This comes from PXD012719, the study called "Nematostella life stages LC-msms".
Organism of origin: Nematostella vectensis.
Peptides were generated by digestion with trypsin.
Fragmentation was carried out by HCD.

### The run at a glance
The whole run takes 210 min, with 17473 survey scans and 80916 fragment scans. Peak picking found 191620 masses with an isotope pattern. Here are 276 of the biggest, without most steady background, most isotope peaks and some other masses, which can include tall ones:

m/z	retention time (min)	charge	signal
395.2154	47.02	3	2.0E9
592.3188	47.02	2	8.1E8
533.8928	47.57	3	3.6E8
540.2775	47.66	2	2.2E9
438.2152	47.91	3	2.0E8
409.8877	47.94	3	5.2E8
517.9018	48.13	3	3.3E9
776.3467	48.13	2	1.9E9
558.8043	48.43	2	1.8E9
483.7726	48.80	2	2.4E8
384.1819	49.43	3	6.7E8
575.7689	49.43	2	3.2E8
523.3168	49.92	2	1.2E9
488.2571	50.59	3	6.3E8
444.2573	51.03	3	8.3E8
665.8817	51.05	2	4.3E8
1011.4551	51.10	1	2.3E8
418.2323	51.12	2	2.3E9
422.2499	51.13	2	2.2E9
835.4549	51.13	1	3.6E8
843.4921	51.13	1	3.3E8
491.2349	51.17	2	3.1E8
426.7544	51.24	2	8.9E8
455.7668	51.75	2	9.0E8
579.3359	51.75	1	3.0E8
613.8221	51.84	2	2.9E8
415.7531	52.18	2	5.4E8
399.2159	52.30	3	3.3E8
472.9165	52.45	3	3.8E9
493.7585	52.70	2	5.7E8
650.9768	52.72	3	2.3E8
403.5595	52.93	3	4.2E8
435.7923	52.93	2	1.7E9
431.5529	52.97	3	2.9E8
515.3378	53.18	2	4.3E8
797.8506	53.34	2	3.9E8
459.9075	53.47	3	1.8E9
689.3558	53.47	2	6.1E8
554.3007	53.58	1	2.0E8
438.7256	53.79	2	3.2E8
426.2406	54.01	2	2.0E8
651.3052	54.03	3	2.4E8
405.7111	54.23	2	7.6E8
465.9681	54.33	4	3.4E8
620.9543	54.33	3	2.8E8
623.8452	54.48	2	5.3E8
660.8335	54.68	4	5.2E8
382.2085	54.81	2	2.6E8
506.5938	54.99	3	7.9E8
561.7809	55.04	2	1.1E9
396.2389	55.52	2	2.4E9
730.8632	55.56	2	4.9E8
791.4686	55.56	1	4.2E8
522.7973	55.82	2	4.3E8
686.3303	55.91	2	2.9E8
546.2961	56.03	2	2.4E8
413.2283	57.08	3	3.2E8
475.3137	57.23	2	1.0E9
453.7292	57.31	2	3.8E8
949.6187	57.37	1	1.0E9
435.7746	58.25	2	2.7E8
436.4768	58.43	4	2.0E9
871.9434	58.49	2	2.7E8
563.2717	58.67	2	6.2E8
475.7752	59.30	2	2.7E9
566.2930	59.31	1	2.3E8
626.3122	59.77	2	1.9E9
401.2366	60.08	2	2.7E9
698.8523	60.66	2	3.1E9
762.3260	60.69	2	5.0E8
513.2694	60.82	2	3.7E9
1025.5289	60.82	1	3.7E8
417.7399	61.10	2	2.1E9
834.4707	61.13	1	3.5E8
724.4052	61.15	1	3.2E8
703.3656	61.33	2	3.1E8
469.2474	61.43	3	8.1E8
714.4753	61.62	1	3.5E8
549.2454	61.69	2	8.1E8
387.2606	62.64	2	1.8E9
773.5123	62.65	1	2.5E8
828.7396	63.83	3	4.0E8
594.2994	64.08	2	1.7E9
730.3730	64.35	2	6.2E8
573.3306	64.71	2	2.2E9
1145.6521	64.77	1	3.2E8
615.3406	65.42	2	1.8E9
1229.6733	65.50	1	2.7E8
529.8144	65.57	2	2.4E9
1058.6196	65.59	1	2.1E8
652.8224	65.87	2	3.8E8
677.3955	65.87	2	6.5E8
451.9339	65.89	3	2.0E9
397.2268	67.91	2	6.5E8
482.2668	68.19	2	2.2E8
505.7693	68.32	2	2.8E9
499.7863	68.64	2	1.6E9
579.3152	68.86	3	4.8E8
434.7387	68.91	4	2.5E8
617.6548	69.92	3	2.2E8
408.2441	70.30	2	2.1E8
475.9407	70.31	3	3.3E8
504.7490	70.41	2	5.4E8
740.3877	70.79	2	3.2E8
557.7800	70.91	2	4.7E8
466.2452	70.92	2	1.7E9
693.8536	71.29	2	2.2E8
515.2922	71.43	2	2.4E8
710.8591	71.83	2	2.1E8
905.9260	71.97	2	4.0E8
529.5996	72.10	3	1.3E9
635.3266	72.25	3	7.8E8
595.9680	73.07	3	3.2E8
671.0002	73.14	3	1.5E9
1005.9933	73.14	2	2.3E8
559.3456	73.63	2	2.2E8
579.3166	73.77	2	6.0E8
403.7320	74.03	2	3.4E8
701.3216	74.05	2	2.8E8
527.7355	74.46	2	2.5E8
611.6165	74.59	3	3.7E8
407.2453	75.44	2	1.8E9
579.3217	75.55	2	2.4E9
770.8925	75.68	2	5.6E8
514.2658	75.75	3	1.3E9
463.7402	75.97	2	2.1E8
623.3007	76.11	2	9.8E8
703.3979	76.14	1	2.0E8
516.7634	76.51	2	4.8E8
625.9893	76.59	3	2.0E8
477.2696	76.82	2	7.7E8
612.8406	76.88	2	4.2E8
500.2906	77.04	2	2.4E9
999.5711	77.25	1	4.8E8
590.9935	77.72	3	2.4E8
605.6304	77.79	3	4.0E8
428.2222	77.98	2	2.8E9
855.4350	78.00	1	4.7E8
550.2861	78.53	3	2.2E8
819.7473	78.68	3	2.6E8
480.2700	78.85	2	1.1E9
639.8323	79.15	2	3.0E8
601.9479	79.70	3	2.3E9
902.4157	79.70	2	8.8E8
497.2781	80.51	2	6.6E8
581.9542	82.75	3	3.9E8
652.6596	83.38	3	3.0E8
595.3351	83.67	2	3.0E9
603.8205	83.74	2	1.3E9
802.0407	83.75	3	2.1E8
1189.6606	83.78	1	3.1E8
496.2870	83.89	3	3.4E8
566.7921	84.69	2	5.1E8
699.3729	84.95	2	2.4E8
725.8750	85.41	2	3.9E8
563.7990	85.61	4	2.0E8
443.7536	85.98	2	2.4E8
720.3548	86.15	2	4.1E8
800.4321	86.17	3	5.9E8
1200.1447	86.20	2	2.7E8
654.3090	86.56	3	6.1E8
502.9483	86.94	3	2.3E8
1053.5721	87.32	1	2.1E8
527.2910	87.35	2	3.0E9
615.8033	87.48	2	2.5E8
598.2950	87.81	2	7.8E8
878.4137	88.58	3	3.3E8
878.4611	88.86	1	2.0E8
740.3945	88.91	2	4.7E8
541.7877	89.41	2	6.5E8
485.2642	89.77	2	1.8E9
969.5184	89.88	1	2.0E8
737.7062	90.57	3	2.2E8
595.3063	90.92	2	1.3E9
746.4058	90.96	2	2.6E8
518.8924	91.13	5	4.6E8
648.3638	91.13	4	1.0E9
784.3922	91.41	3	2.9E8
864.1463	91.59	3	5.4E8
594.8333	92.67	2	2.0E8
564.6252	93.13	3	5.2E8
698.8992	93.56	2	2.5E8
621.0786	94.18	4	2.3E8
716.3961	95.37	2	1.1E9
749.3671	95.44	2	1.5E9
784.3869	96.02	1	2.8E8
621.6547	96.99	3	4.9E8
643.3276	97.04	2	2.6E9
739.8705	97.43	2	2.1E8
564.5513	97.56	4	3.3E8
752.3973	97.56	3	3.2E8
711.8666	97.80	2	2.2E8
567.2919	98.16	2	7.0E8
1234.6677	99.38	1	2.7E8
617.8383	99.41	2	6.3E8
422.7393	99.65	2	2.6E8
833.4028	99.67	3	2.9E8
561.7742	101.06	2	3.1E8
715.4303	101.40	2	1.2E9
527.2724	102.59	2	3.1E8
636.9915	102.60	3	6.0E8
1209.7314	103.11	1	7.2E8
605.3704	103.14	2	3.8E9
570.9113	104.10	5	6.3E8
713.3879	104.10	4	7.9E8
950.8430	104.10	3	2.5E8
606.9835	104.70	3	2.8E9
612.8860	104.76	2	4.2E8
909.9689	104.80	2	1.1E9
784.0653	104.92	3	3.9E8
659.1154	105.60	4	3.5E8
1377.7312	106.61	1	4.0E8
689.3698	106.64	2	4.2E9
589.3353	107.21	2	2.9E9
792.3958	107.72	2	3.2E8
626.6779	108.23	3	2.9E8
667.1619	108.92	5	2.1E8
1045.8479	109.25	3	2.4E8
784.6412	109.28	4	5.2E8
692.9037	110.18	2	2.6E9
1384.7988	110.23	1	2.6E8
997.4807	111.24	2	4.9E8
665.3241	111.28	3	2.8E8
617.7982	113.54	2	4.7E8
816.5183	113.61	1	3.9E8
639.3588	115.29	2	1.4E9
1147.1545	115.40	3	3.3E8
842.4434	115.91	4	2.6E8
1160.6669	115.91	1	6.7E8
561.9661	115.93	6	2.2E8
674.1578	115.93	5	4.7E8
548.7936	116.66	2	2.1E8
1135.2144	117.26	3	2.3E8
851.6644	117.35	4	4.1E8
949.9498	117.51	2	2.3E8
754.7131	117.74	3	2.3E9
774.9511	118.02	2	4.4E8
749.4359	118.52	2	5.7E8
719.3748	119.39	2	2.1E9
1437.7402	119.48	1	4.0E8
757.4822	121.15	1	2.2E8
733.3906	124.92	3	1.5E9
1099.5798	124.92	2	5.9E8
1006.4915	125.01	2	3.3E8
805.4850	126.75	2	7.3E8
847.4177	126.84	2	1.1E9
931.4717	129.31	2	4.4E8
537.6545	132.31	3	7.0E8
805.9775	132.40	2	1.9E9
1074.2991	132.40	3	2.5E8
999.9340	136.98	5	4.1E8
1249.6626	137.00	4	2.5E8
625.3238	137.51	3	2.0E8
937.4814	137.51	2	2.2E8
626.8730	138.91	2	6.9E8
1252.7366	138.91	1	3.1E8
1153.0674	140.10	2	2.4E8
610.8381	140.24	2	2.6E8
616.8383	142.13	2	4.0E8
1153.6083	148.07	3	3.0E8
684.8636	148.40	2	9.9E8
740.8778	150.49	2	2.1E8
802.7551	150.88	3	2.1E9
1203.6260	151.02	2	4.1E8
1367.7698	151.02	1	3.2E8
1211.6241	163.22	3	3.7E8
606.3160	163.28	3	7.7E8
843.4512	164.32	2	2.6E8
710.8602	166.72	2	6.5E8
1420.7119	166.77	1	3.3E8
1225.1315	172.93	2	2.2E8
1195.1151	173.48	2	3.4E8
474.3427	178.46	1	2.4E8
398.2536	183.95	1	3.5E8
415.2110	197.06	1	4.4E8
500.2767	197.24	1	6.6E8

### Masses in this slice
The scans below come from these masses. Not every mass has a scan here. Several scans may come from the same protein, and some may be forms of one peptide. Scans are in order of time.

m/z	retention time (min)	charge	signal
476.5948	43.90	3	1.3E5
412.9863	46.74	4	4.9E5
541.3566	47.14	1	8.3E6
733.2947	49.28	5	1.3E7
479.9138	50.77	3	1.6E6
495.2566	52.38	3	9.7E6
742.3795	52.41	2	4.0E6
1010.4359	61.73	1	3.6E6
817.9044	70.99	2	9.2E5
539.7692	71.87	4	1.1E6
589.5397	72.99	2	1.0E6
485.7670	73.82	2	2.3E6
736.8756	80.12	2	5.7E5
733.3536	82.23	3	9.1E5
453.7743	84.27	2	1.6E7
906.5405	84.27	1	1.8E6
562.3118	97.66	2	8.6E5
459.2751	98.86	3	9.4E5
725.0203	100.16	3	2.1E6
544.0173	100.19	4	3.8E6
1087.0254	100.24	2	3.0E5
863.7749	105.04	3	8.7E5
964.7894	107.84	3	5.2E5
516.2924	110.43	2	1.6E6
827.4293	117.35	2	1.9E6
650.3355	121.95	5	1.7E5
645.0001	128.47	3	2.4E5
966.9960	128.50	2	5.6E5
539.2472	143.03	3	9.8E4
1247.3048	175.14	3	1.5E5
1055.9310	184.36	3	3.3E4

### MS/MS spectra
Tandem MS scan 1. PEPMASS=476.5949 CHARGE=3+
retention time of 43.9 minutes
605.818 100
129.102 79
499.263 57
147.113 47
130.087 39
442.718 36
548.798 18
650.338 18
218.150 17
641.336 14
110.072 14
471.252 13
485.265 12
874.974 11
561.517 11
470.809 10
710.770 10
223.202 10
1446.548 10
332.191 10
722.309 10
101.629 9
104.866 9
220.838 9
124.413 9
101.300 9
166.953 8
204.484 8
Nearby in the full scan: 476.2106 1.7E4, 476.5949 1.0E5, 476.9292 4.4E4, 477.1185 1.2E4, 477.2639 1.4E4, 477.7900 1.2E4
Call: RREEGQQLVNAK (prob. 90%)
Peak labels:
147.113 y1
218.150 y2
332.191 y3
442.718 b7 2+
499.263 b8 2+
548.798 b9 2+
605.818 b10 2+
641.336 b11 2+
129.102 y1-H2O
130.087 y1-NH3

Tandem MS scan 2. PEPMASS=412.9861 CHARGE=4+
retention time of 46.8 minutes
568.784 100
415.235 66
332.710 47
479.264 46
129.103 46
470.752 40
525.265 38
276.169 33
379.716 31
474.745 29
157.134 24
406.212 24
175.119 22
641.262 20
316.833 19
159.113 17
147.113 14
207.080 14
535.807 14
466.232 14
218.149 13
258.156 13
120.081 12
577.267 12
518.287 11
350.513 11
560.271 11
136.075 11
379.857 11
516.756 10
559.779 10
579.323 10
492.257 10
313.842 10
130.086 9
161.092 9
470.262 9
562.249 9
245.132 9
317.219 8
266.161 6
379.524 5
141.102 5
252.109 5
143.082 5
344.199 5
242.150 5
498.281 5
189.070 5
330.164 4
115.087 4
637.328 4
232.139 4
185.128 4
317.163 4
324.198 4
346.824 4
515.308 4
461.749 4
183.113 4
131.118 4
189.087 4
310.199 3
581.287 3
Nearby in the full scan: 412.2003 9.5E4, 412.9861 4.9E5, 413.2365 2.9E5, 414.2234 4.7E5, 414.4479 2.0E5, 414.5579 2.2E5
Call: HKEALLQAAATPSRR (prob. 99%)
Peak labels:
175.119 y1
515.308 y4
258.156 y4 2+
344.199 y6 2+
379.716 y7 2+
415.235 y8 2+
479.264 y9 2+
535.807 y10 2+
266.161 b2
579.323 b5
498.281 y4-NH3
470.262 y9-H2O 2+
470.752 y9-NH3 2+

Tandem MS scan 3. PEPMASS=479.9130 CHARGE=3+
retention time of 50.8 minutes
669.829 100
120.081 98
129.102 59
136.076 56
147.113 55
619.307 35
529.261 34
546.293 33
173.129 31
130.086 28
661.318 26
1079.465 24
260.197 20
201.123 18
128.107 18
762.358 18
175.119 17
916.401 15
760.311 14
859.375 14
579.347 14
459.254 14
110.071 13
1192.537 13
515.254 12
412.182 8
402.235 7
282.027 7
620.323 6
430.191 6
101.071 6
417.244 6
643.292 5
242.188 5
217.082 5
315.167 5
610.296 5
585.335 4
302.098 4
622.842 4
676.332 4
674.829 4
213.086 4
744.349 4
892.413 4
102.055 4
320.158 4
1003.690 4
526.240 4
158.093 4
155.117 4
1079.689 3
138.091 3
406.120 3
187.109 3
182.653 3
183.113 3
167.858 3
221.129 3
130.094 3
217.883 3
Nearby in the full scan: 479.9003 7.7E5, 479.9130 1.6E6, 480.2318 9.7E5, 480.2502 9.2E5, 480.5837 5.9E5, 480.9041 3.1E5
Call: VTEREEDVGYIK (prob. 99%)
Peak labels:
147.113 y1
260.197 y2
579.347 y5
619.307 y10 2+
669.829 y11 2+
201.123 b2
744.349 b6
859.375 b7
430.191 b7 2+
129.102 y1-H2O
130.086 y1-NH3
610.296 y10-H2O 2+
661.318 y11-NH3 2+
183.113 b2-H2O
173.129 a2
320.158 int(VGY)
102.055 imm E
136.076 imm Y

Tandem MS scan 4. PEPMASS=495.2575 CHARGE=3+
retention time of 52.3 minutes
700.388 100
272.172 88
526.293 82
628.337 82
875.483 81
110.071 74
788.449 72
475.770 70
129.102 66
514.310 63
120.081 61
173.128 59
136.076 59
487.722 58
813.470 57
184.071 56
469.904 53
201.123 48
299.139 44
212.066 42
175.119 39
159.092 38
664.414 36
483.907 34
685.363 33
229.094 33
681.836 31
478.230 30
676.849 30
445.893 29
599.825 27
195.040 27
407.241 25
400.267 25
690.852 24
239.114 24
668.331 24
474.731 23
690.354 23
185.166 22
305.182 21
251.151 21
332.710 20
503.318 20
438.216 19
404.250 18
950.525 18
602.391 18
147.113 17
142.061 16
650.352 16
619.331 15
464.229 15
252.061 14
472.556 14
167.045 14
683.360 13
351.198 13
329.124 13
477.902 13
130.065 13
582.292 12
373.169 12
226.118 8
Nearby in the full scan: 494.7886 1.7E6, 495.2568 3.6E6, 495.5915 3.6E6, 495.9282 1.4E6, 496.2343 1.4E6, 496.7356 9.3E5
Call: NNGFTHLWNKPR (prob. 99%)
Peak labels:
175.119 y1
272.172 y2
400.267 y3
514.310 y4
700.388 y5
813.470 y6
407.241 y6 2+
950.525 y7
475.770 y7 2+
526.293 y8 2+
599.825 y9 2+
628.337 y10 2+
685.363 y11 2+
229.094 b2
683.360 y5-NH3
619.331 y10-H2O 2+
676.849 y11-NH3 2+
212.066 b2-NH3
239.114 int(TH)
251.151 int(HL)
110.071 imm H
120.081 imm F
159.092 imm W

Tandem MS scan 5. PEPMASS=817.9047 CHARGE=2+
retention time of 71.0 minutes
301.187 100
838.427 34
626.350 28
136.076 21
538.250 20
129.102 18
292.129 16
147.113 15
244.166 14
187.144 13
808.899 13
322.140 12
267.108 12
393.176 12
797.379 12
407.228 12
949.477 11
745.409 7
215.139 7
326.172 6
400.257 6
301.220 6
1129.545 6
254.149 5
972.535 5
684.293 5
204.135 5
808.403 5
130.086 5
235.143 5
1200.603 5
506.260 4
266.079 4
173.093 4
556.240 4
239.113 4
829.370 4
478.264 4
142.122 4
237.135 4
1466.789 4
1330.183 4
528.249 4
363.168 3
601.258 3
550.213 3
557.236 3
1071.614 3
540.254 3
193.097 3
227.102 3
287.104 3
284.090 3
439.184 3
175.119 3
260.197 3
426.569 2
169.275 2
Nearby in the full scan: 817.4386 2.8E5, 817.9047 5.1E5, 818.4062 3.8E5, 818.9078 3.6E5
Call: ITGYAYQPDPEVPGK (prob. 99%)
Peak labels:
147.113 y1
204.135 y2
301.187 y3
400.257 y4
626.350 y6
838.427 y8
1129.545 y10
1200.603 y11
215.139 b2
506.260 b5
797.379 b7
129.102 y1-H2O
130.086 y1-NH3
949.477 y9-NH3
254.149 b3-H2O
187.144 a2
244.166 a3
478.264 a5
808.899 p-H2O 2+
227.102 int(PE)
292.129 int(YQ)
322.140 int(TGY)
326.172 int(PEV)
363.168 int(AYQ)
393.176 int(TGYA)
439.184 int(PDPE)
538.250 int(PDPEV)
136.076 imm Y

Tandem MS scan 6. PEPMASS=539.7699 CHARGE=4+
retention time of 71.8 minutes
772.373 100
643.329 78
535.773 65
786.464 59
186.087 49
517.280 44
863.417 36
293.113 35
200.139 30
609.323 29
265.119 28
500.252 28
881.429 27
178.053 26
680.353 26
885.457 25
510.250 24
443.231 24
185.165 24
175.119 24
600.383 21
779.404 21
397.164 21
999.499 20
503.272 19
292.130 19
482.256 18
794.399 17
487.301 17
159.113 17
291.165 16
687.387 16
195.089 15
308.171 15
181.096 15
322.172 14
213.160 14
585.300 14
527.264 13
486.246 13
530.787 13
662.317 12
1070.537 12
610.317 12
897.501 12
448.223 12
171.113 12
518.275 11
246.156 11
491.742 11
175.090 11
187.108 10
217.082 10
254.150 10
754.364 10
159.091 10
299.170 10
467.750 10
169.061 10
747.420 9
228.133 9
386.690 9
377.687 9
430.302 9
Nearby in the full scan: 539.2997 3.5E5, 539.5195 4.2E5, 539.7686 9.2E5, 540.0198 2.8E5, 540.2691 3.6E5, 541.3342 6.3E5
Call: QAVELQDPEFRAEVHMTR (prob. 90%)
Peak labels:
175.119 y1
643.329 y5
322.172 y5 2+
772.373 y6
386.690 y6 2+
999.499 y8
500.252 y8 2+
299.170 b3
881.429 b8
754.364 y6-H2O
377.687 y6-H2O 2+
491.742 y8-NH3 2+
863.417 b8-H2O

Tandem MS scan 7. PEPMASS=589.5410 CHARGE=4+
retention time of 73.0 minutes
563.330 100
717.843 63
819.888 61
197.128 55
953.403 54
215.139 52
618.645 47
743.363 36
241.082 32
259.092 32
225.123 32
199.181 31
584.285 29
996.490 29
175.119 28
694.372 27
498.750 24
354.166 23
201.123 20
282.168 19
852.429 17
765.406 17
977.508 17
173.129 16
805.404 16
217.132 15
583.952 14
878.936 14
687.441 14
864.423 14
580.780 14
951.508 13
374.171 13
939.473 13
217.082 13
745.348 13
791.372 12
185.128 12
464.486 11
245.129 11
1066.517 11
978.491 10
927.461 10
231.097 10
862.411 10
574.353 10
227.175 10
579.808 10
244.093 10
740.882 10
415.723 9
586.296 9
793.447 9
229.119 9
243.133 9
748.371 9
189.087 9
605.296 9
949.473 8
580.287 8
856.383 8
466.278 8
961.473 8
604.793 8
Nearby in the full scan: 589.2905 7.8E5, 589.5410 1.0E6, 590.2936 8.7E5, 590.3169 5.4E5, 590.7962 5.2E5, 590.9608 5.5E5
Call: EIEEPFEKDQIGSSAMPYKR with an M+1 precursor (prob. 99%)
Peak labels:
175.119 y1
466.278 y3
563.330 y4
282.168 y4 2+
694.372 y5
765.406 y6
852.429 y7
939.473 y8
996.490 y9
498.750 y9 2+
740.882 y13 2+
805.404 y14 2+
878.936 y15 2+
586.296 y15 3+
927.461 y16 2+
618.645 y16 3+
243.133 b2
745.348 b6
748.371 y6-NH3
978.491 y9-H2O
225.123 b2-H2O
354.166 b3-H2O
856.383 b7-H2O
215.139 a2
217.132 int(PF-CO)
231.097 int(EE-CO)
241.082 int(EE-H2O)
244.093 int(DQ)
245.129 int(PF)
259.092 int(EE)
374.171 int(EPF)

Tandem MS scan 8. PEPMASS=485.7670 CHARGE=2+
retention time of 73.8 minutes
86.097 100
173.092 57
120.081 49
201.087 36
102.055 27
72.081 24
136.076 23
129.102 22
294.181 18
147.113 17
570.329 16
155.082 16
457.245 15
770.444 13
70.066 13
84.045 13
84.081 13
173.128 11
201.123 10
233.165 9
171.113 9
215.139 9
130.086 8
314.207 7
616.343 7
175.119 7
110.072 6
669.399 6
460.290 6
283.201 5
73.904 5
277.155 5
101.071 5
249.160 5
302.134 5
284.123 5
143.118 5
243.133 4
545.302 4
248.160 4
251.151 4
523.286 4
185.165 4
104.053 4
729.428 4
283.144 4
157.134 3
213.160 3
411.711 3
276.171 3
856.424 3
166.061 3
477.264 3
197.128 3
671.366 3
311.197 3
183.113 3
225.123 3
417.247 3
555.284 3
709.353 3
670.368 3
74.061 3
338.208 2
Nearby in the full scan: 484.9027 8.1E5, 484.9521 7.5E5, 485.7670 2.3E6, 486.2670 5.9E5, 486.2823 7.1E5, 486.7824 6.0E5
Call: AETVLYFK (prob. 99%)
Peak labels:
147.113 y1
294.181 y2
457.245 y3
570.329 y4
669.399 y5
770.444 y6
201.087 b2
302.134 b3
129.102 y1-H2O
130.086 y1-NH3
276.171 y2-H2O
277.155 y2-NH3
284.123 b3-H2O
173.092 a2
173.128 int(TV-CO)
183.113 int(TV-H2O)
185.165 int(VL-CO)
201.123 int(TV)
213.160 int(VL)
314.207 int(TVL)
72.081 imm V
74.061 imm T
84.045 imm E-H2O
84.081 imm K-NH3
86.097 imm L/I
102.055 imm E
120.081 imm F
136.076 imm Y

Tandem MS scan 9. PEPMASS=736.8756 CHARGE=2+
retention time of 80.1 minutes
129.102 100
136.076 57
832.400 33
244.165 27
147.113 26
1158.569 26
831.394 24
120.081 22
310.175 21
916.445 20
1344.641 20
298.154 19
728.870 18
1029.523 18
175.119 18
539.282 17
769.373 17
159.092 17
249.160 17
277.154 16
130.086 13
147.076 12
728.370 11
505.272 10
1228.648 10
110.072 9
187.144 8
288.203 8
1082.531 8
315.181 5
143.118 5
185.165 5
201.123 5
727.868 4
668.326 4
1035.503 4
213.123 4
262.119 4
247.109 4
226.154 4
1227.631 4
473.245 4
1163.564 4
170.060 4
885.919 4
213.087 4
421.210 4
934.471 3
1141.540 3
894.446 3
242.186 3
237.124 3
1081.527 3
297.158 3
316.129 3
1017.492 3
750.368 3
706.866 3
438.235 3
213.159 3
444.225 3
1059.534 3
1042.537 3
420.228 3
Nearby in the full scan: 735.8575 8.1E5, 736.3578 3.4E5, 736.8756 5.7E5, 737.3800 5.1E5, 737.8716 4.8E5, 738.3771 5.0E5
Call: KWELFTETQYK (prob. 99%)
Peak labels:
147.113 y1
310.175 y2
438.235 y3
539.282 y4
668.326 y5
769.373 y6
916.445 y7
1029.523 y8
1158.569 y9
1344.641 y10
315.181 b2
444.225 b3
934.471 b7
1035.503 b8
1163.564 b9
129.102 y1-H2O
130.086 y1-NH3
421.210 y3-NH3
1141.540 y9-NH3
298.154 b2-NH3
1017.492 b8-H2O
727.868 p-H2O 2+
728.370 p-NH3 2+
316.129 int(WE)
120.081 imm F
136.076 imm Y
159.092 imm W
728.870 p-NH3 2+ M+1

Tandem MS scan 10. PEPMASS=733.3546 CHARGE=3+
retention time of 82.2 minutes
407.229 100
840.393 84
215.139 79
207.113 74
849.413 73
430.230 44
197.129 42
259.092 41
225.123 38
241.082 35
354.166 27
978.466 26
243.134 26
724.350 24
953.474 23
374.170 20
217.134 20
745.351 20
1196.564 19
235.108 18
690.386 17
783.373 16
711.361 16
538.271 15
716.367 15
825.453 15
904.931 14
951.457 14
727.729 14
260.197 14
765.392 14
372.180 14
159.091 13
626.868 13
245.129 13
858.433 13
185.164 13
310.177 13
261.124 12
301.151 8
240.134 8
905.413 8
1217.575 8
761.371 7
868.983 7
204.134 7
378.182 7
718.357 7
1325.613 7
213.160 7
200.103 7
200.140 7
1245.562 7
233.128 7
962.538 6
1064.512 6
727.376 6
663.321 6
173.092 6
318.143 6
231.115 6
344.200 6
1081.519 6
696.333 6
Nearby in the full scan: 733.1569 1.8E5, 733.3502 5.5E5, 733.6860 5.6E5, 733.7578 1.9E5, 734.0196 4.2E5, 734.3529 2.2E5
Call: EIEEPFEKDQIGSSAMPYK (prob. 90%)
Peak labels:
310.177 y2
407.229 y3
538.271 y4
696.333 y6
783.373 y7
840.393 y8
953.474 y9
1196.564 y11
849.413 y15 2+
978.466 y17 2+
243.134 b2
372.180 b3
745.351 b6
1245.562 b10
261.124 y4-NH3 2+
1064.512 y10-NH3
718.357 y13-H2O 2+
904.931 y16-H2O 2+
905.413 y16-NH3 2+
225.123 b2-H2O
354.166 b3-H2O
215.139 a2
1217.575 a10
217.134 int(PF-CO)
241.082 int(EE-H2O)
245.129 int(PF)
259.092 int(EE)
374.170 int(EPF)

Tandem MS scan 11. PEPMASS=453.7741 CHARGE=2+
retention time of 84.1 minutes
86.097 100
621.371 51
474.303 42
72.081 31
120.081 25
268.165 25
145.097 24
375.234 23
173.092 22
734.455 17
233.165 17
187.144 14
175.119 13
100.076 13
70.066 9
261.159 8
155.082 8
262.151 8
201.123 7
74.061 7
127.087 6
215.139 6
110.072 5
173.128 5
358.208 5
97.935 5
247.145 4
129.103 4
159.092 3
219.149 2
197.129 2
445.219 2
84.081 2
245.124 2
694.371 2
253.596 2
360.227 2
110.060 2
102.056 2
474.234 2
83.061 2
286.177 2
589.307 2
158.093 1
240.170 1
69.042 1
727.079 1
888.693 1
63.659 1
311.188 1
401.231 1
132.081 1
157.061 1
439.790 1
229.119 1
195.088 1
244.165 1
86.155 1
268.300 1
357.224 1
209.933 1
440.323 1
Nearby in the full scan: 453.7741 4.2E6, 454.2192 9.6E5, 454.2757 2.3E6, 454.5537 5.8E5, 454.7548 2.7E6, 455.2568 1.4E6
Call: ATLFVLSR (prob. 99%)
Peak labels:
175.119 y1
262.151 y2
375.234 y3
474.303 y4
621.371 y5
311.188 y5 2+
734.455 y6
173.092 b2
286.177 b3
158.093 y1-NH3
245.124 y2-NH3
357.224 y3-H2O
358.208 y3-NH3
155.082 b2-H2O
268.165 b3-H2O
145.097 a2
173.128 int(LS-CO)
187.144 int(TL-CO)
197.129 int(TL-H2O)
201.123 int(LS)
215.139 int(TL)
219.149 int(FV-CO)
233.165 int(LF-CO)
247.145 int(FV)
261.159 int(LF)
360.227 int(LFV)
72.081 imm V
74.061 imm T
86.097 imm L/I
120.081 imm F

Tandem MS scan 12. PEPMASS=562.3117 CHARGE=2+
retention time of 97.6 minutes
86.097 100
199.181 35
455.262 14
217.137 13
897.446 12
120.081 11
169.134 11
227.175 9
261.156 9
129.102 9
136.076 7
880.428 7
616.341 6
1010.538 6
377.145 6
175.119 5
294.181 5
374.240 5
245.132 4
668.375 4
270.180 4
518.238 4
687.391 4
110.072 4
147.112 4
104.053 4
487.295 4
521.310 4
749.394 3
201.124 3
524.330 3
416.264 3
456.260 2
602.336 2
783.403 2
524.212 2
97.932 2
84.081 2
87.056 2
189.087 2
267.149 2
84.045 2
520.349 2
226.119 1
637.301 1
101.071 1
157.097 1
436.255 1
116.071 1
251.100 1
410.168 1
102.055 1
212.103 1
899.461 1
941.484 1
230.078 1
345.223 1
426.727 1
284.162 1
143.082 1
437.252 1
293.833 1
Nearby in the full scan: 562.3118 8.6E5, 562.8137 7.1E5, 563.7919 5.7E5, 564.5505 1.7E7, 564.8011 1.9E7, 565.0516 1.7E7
Call: ILNDFFLNK (prob. 99%)
Peak labels:
147.112 y1
261.156 y2
374.240 y3
521.310 y4
668.375 y5
783.403 y6
897.446 y7
1010.538 y8
227.175 b2
129.102 y1-H2O
880.428 y7-NH3
199.181 a2
230.078 int(ND)
377.145 int(NDF)
410.168 int(DFF)
524.212 int(NDFF)
84.081 imm K-NH3
86.097 imm L/I
87.056 imm N
120.081 imm F

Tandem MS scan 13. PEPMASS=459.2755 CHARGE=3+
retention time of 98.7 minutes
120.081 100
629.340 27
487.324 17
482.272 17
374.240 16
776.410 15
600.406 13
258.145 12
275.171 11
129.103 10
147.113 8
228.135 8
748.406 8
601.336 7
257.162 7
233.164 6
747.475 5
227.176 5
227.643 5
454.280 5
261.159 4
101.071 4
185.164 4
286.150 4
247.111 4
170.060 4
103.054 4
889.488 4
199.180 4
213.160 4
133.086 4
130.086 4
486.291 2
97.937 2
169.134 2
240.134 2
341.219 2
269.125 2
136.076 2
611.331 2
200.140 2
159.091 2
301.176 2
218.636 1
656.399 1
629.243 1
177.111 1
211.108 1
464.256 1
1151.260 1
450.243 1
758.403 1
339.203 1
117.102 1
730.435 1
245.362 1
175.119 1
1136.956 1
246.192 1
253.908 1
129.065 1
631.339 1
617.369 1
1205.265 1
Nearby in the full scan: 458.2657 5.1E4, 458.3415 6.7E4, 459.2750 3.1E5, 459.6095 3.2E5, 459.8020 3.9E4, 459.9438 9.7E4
Call: ERPVFFLLVQK (prob. 99%)
Peak labels:
147.113 y1
275.171 y2
374.240 y3
487.324 y4
600.406 y5
747.475 y6
286.150 b2
482.272 b4
629.340 b5
776.410 b6
889.488 b7
129.103 y1-H2O
130.086 y1-NH3
257.162 y2-H2O
258.145 y2-NH3
269.125 b2-NH3
464.256 b4-H2O
611.331 b5-H2O
758.403 b6-H2O
185.164 int(LV-CO)
199.180 int(LL-CO)
200.140 int(VQ-CO)
213.160 int(LV)
227.176 int(LL)
228.135 int(VQ)
233.164 int(FL-CO)
261.159 int(FL)
341.219 int(LVQ)
101.071 imm Q
120.081 imm F

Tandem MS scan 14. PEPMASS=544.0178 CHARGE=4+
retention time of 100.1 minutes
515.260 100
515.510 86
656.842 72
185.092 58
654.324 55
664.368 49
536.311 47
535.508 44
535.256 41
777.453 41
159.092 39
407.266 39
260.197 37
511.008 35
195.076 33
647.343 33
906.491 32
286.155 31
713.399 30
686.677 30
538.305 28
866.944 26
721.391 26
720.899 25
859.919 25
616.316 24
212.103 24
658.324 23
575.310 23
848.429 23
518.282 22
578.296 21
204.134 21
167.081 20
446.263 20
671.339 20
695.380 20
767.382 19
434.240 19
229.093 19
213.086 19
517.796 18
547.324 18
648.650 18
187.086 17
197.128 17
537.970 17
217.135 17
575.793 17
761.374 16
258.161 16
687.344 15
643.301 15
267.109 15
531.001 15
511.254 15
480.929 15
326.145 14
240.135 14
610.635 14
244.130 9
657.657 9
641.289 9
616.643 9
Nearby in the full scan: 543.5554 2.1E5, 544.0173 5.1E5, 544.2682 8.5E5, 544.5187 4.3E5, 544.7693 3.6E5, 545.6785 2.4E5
Call: DPNNYEKYDKEIQEFLK (prob. 99%)
Peak labels:
260.197 y2
407.266 y3
204.134 y3 2+
536.311 y4
664.368 y5
777.453 y6
906.491 y7
517.796 y8 2+
575.310 y9 2+
656.842 y10 2+
720.899 y11 2+
480.929 y11 3+
866.944 y13 2+
578.296 y13 3+
616.316 y14 3+
654.324 y15 3+
686.677 y16 3+
515.260 y16 4+
213.086 b2
647.343 y5-NH3
195.076 b2-H2O
185.092 a2
212.103 int(PN)
229.093 int(NN)
244.130 int(DK)
326.145 int(PNN)
515.510 y16 4+ M+1
Probable co-eluting peptide: KLENGEIDWLTWK, 3+, precursor 544.62. Ions: y3 434.240, y4 547.324, b6 671.339, y6 848.429

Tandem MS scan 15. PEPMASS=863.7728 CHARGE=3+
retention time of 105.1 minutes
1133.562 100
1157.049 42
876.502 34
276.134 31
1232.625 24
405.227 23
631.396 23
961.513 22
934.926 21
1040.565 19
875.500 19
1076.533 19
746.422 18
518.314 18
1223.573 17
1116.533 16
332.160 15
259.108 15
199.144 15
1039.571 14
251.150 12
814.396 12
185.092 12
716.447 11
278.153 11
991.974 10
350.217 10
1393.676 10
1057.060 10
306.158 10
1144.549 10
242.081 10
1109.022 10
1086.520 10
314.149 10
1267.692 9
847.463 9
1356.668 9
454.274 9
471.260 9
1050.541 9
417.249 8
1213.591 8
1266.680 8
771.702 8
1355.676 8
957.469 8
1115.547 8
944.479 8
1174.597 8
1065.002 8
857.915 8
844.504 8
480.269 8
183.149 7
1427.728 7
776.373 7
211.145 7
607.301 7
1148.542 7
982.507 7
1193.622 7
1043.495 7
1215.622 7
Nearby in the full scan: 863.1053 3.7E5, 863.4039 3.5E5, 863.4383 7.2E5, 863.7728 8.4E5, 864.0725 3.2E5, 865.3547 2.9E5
Call: AAPIIHLGATSC[Carbamidomethyl]YVGDNTDLIVMR with an M+2 precursor (prob. 99%)
Peak labels:
306.158 y2
405.227 y3
518.314 y4
631.396 y5
746.422 y6
847.463 y7
961.513 y8
1076.533 y9
1133.562 y10
1232.625 y11
1174.597 y21 2+
716.447 b7
844.504 b9
1355.676 b13
251.150 y4-NH3 2+
944.479 y8-NH3
1115.547 y10-H2O
1116.533 y10-NH3
183.149 int(PI-CO)
211.145 int(PI)
1356.668 b13 M+1

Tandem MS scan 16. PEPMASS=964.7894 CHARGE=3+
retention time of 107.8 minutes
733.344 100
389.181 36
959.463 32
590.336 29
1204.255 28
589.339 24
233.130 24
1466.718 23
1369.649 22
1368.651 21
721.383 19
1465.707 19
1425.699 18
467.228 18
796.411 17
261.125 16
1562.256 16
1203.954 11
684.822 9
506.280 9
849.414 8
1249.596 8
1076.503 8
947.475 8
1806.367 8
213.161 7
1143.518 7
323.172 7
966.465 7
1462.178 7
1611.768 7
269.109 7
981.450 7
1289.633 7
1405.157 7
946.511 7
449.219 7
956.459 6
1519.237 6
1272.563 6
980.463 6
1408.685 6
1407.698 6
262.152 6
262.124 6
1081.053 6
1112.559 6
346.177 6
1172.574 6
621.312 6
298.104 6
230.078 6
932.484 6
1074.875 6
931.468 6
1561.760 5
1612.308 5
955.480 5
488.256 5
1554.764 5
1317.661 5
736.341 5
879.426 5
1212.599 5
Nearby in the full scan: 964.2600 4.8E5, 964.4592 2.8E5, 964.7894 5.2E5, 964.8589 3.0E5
Call: LAYPDHVYPPGSQPPQYMLDDMISR with an M+2 precursor (prob. 90%)
Peak labels:
262.152 y2
506.280 y4
621.312 y5
736.341 y6
849.414 y7
980.463 y8
1143.518 y9
1368.651 y11
684.822 y11 2+
1465.707 y12
733.344 y12 2+
966.465 y17 2+
796.411 b7
959.463 b8
1425.699 b13
488.256 y4-H2O
1407.698 b13-H2O
1408.685 b13-NH3
1249.596 b22-H2O 2+
323.172 int(QPP)
449.219 int(PDHV)
467.228 int(PPGSQ)
1369.649 y11 M+1
1466.718 y12 M+1

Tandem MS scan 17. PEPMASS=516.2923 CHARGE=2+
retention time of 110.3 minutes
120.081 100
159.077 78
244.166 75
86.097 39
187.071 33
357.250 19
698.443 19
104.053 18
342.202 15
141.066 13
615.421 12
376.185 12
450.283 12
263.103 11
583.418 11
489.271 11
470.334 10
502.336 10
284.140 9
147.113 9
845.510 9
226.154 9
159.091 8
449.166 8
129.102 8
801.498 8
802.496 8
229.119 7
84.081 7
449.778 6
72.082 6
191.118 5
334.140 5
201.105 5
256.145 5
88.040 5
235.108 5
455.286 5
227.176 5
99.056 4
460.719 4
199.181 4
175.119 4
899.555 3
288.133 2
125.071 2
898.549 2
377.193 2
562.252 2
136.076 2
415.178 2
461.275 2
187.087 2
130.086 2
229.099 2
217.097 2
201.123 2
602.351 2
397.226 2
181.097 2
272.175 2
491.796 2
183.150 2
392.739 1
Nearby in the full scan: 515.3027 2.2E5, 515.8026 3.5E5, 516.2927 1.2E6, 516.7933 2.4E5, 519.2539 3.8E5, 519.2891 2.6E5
Call: DAFDIILPK (prob. 99%)
Peak labels:
147.113 y1
244.166 y2
357.250 y3
470.334 y4
583.418 y5
698.443 y6
845.510 y7
187.071 b2
334.140 b3
449.166 b4
562.252 b5
129.102 y1-H2O
130.086 y1-NH3
226.154 y2-H2O
449.778 y8-H2O 2+
88.040 a1
159.077 a2
199.181 int(II-CO)
201.123 int(DI-CO)
227.176 int(II)
229.119 int(DI)
235.108 int(FD-CO)
263.103 int(FD)
342.202 int(DII)
376.185 int(FDI)
455.286 int(DIIL)
489.271 int(FDII)
84.081 imm K-NH3
86.097 imm L/I
120.081 imm F

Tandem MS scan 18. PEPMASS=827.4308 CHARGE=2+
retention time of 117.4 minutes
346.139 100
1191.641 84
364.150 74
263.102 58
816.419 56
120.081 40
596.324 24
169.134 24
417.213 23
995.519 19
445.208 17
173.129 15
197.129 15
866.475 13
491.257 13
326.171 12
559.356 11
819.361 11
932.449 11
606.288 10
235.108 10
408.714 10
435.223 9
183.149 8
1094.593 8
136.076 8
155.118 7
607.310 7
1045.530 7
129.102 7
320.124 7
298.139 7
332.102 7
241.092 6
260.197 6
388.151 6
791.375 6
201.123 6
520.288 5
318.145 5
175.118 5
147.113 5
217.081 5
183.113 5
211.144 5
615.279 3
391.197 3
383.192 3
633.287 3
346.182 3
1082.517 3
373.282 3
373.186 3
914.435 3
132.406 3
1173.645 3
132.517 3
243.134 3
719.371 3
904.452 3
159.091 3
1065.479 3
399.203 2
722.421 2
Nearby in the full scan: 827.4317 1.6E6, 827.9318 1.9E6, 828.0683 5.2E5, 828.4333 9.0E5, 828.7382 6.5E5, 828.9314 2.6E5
Call: FDTVPVEGSYWILK (prob. 99%)
Peak labels:
147.113 y1
260.197 y2
373.282 y3
559.356 y4
722.421 y5
866.475 y7
995.519 y8
1094.593 y9
1191.641 y10
596.324 y10 2+
263.102 b2
364.150 b3
129.102 y1-H2O
346.139 b3-H2O
445.208 b4-H2O
235.108 a2
169.134 int(VP-CO)
173.129 int(TV-CO)
183.113 int(TV-H2O)
197.129 int(VP)
201.123 int(TV)
217.081 int(DT)
326.171 int(PVE)
383.192 int(PVEG)
633.287 int(PVEGSY)
120.081 imm F
136.076 imm Y
159.091 imm W

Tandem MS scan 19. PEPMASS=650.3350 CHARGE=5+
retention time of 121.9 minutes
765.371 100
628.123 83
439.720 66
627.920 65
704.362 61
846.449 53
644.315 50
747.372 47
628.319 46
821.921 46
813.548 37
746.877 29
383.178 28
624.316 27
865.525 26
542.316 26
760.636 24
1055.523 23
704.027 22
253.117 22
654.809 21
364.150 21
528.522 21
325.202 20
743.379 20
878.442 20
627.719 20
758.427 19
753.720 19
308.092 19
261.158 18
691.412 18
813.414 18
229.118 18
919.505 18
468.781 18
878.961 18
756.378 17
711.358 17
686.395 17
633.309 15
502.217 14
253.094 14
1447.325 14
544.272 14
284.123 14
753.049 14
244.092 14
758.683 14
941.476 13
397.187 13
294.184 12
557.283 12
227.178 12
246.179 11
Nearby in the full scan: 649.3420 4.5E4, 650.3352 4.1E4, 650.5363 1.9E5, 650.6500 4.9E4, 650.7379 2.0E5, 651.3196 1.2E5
Call: LPDGSGITHLFPADALLSTAHQYVVSHTGSR (prob. 90%)
Peak labels:
557.283 y5
644.315 y6
743.379 y7
765.371 y14 2+
821.921 y15 2+
1055.523 y20 2+
704.027 y20 3+
753.049 y21 3+
627.719 y30 5+
878.442 b9
439.720 b9 2+
711.358 b14 2+
746.877 b15 2+
756.378 y14-H2O 2+
813.414 y15-NH3 2+
284.123 int(PAD)
627.920 y30 5+ M+1
628.123 y30 5+ M+2
628.319 y30 5+ M+3

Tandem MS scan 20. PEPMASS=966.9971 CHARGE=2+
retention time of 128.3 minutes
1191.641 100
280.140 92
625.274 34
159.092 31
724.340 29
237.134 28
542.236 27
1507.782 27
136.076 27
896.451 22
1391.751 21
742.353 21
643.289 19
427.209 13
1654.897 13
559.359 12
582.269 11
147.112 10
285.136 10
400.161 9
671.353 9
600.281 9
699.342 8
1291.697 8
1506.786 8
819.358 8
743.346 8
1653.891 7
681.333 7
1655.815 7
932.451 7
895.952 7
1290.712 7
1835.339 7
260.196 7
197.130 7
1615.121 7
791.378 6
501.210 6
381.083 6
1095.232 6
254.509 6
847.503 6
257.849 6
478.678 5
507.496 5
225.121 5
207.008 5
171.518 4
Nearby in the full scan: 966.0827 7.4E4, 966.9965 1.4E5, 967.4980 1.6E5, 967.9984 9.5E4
Compared with scan 18, the neutral mass is about 279.13 Da heavier. The peaks in common include that scan's y1, y2, y4 and y10. Moved by the same mass: that scan's b2 to 542.236 (b4 here), b3 to 643.289 (b5 here).
Call: [Carbamyl]-VHFDTVPVEGSYWILK (prob. 90%)
Peak labels:
147.112 y1
260.196 y2
559.359 y4
1191.641 y10
1290.712 y11
1391.751 y12
1506.786 y13
895.952 y15 2+
280.140 b2
427.209 b3
542.236 b4
643.289 b5
742.353 b6
625.274 b5-H2O
724.340 b6-H2O
197.130 int(VP)
285.136 int(HF)
400.161 int(HFD)
501.210 int(HFDT)
136.076 imm Y
159.092 imm W

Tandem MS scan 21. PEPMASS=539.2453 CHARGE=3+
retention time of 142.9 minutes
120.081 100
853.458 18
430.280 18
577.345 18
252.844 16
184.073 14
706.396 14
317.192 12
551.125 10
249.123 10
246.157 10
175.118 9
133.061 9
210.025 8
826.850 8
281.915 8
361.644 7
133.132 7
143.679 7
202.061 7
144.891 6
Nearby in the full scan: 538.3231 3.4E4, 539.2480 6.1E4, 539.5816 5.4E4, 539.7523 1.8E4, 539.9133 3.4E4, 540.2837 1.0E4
Call: DC[Carbamidomethyl]C[Carbamidomethyl]DLVFEFLAAR (prob. 99%)
Peak labels:
175.118 y1
246.157 y2
317.192 y3
430.280 y4
577.345 y5
706.396 y6
853.458 y7
551.125 b4
120.081 imm F

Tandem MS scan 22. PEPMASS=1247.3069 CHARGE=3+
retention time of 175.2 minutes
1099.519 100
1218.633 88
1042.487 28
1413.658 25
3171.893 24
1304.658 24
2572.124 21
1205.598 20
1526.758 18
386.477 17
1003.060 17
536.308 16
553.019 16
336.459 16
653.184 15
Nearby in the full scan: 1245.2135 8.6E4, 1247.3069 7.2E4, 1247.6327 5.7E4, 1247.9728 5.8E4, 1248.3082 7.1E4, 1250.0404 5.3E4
Call: VDIQNPVFDYIPPELVNLFISNIGGNSPSYVYR (prob. 60%)
Peak labels:
1042.487 y9
1099.519 y10
1413.658 y13
1526.758 y14
1218.633 y22 2+
1304.658 b11
536.308 int(PPELV)

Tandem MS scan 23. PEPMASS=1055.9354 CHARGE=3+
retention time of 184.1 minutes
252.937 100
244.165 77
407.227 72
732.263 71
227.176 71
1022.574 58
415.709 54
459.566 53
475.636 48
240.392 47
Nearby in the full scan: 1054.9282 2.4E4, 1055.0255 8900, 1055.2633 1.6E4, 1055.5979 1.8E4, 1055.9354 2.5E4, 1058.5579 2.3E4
Call: IILAEGFLTADIVLSTLQNVFEGLVVYPK with an M+3 precursor (prob. 50%)
Peak labels:
244.165 y2
407.227 y3
227.176 b2

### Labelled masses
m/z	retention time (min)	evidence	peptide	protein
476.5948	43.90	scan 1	RREEGQQLVNAK	UBX domain-containing protein 4 (A7S1H1)
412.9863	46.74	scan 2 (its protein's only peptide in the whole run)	HKEALLQAAATPSRR	Kinesin-like protein (A7STS0) (rests on one peptide)
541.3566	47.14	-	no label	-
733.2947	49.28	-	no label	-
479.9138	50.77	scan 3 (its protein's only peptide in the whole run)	VTEREEDVGYIK	Pyridine nucleotide-disulphide oxidoreductase dimerisation domain-containing protein (A7RPR6) (rests on one peptide)
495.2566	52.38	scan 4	NNGFTHLWNKPR	Lipocalin/cytosolic fatty-acid binding domain-containing protein (A7SH61)
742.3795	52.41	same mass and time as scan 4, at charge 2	NNGFTHLWNKPR	Lipocalin/cytosolic fatty-acid binding domain-containing protein (A7SH61)
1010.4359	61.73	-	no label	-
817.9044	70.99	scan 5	ITGYAYQPDPEVPGK	Lipocalin/cytosolic fatty-acid binding domain-containing protein (A7SH61)
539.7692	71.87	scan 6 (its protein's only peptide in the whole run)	QAVELQDPEFRAEVHMTR	G-protein coupled receptors family 1 profile domain-containing protein (A7SV87) (rests on one peptide)
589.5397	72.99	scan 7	EIEEPFEKDQIGSSAMPYKR with an M+1 precursor	Adenylosuccinate lyase (A7RUF4)
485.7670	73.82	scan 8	AETVLYFK	Deoxyuridine 5'-triphosphate nucleotidohydrolase (A7RPL3)
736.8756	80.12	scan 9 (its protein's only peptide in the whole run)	KWELFTETQYK	Uncharacterized protein (A7S577) (rests on one peptide)
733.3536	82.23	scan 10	EIEEPFEKDQIGSSAMPYK	Adenylosuccinate lyase (A7RUF4)
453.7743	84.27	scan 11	ATLFVLSR	Lipocalin/cytosolic fatty-acid binding domain-containing protein (A7SH61)
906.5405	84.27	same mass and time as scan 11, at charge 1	ATLFVLSR	Lipocalin/cytosolic fatty-acid binding domain-containing protein (A7SH61)
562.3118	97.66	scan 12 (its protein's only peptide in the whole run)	ILNDFFLNK	Metaxin 2 (A7SPN8) (rests on one peptide)
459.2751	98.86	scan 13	ERPVFFLLVQK	Thioredoxin domain-containing protein (A7S406)
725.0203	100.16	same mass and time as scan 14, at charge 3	DPNNYEKYDKEIQEFLK	Lipocalin/cytosolic fatty-acid binding domain-containing protein (A7SH61)
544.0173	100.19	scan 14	DPNNYEKYDKEIQEFLK	Lipocalin/cytosolic fatty-acid binding domain-containing protein (A7SH61)
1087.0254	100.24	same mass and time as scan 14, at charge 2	DPNNYEKYDKEIQEFLK	Lipocalin/cytosolic fatty-acid binding domain-containing protein (A7SH61)
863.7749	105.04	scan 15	AAPIIHLGATSC[Carbamidomethyl]YVGDNTDLIVMR with an M+2 precursor	Adenylosuccinate lyase (A7RUF4)
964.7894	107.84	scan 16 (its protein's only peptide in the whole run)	LAYPDHVYPPGSQPPQYMLDDMISR with an M+2 precursor	Uncharacterized protein (A7SVQ6) (rests on one peptide)
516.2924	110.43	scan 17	DAFDIILPK	Adenylosuccinate lyase (A7RUF4)
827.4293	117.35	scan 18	FDTVPVEGSYWILK	Lipocalin/cytosolic fatty-acid binding domain-containing protein (A7SH61)
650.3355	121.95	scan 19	LPDGSGITHLFPADALLSTAHQYVVSHTGSR	UBX domain-containing protein 4 (A7S1H1)
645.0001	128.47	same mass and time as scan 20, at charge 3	[Carbamyl]-VHFDTVPVEGSYWILK	Lipocalin/cytosolic fatty-acid binding domain-containing protein (A7SH61)
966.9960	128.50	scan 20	[Carbamyl]-VHFDTVPVEGSYWILK	Lipocalin/cytosolic fatty-acid binding domain-containing protein (A7SH61)
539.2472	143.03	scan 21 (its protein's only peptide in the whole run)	DC[Carbamidomethyl]C[Carbamidomethyl]DLVFEFLAAR	FAD dependent oxidoreductase domain-containing protein (A7S323) (rests on one peptide)
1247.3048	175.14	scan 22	VDIQNPVFDYIPPELVNLFISNIGGNSPSYVYR (uncertain)	Translation initiation factor eIF2B subunit beta (A7RTR4), if the peptide is right
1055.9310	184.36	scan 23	IILAEGFLTADIVLSTLQNVFEGLVVYPK with an M+3 precursor (uncertain)	Adenylosuccinate lyase (A7RUF4), if the peptide is right

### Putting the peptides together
- Scans 1 and 19: 2 peptides of UBX domain-containing protein 4 (NEMVEDRAFT_v1g100873, A7S1H1). These scans cover residues 204-215 and 297-327 of its 483 residues.
- Scans 4, 5, 11, 14, 18 and 20: 6 peptides of Lipocalin/cytosolic fatty-acid binding domain-containing protein (NEMVEDRAFT_v1g170611, A7SH61). These scans cover residues 84-98, 101-116 and 136-172 of its 199 residues.
- Scans 7, 10, 15 and 17: 4 peptides of Adenylosuccinate lyase (NEMVEDRAFT_v1g182082, A7RUF4). These scans cover residues 101-133 and 276-295 of its 483 residues. Scan 23 may belong here too.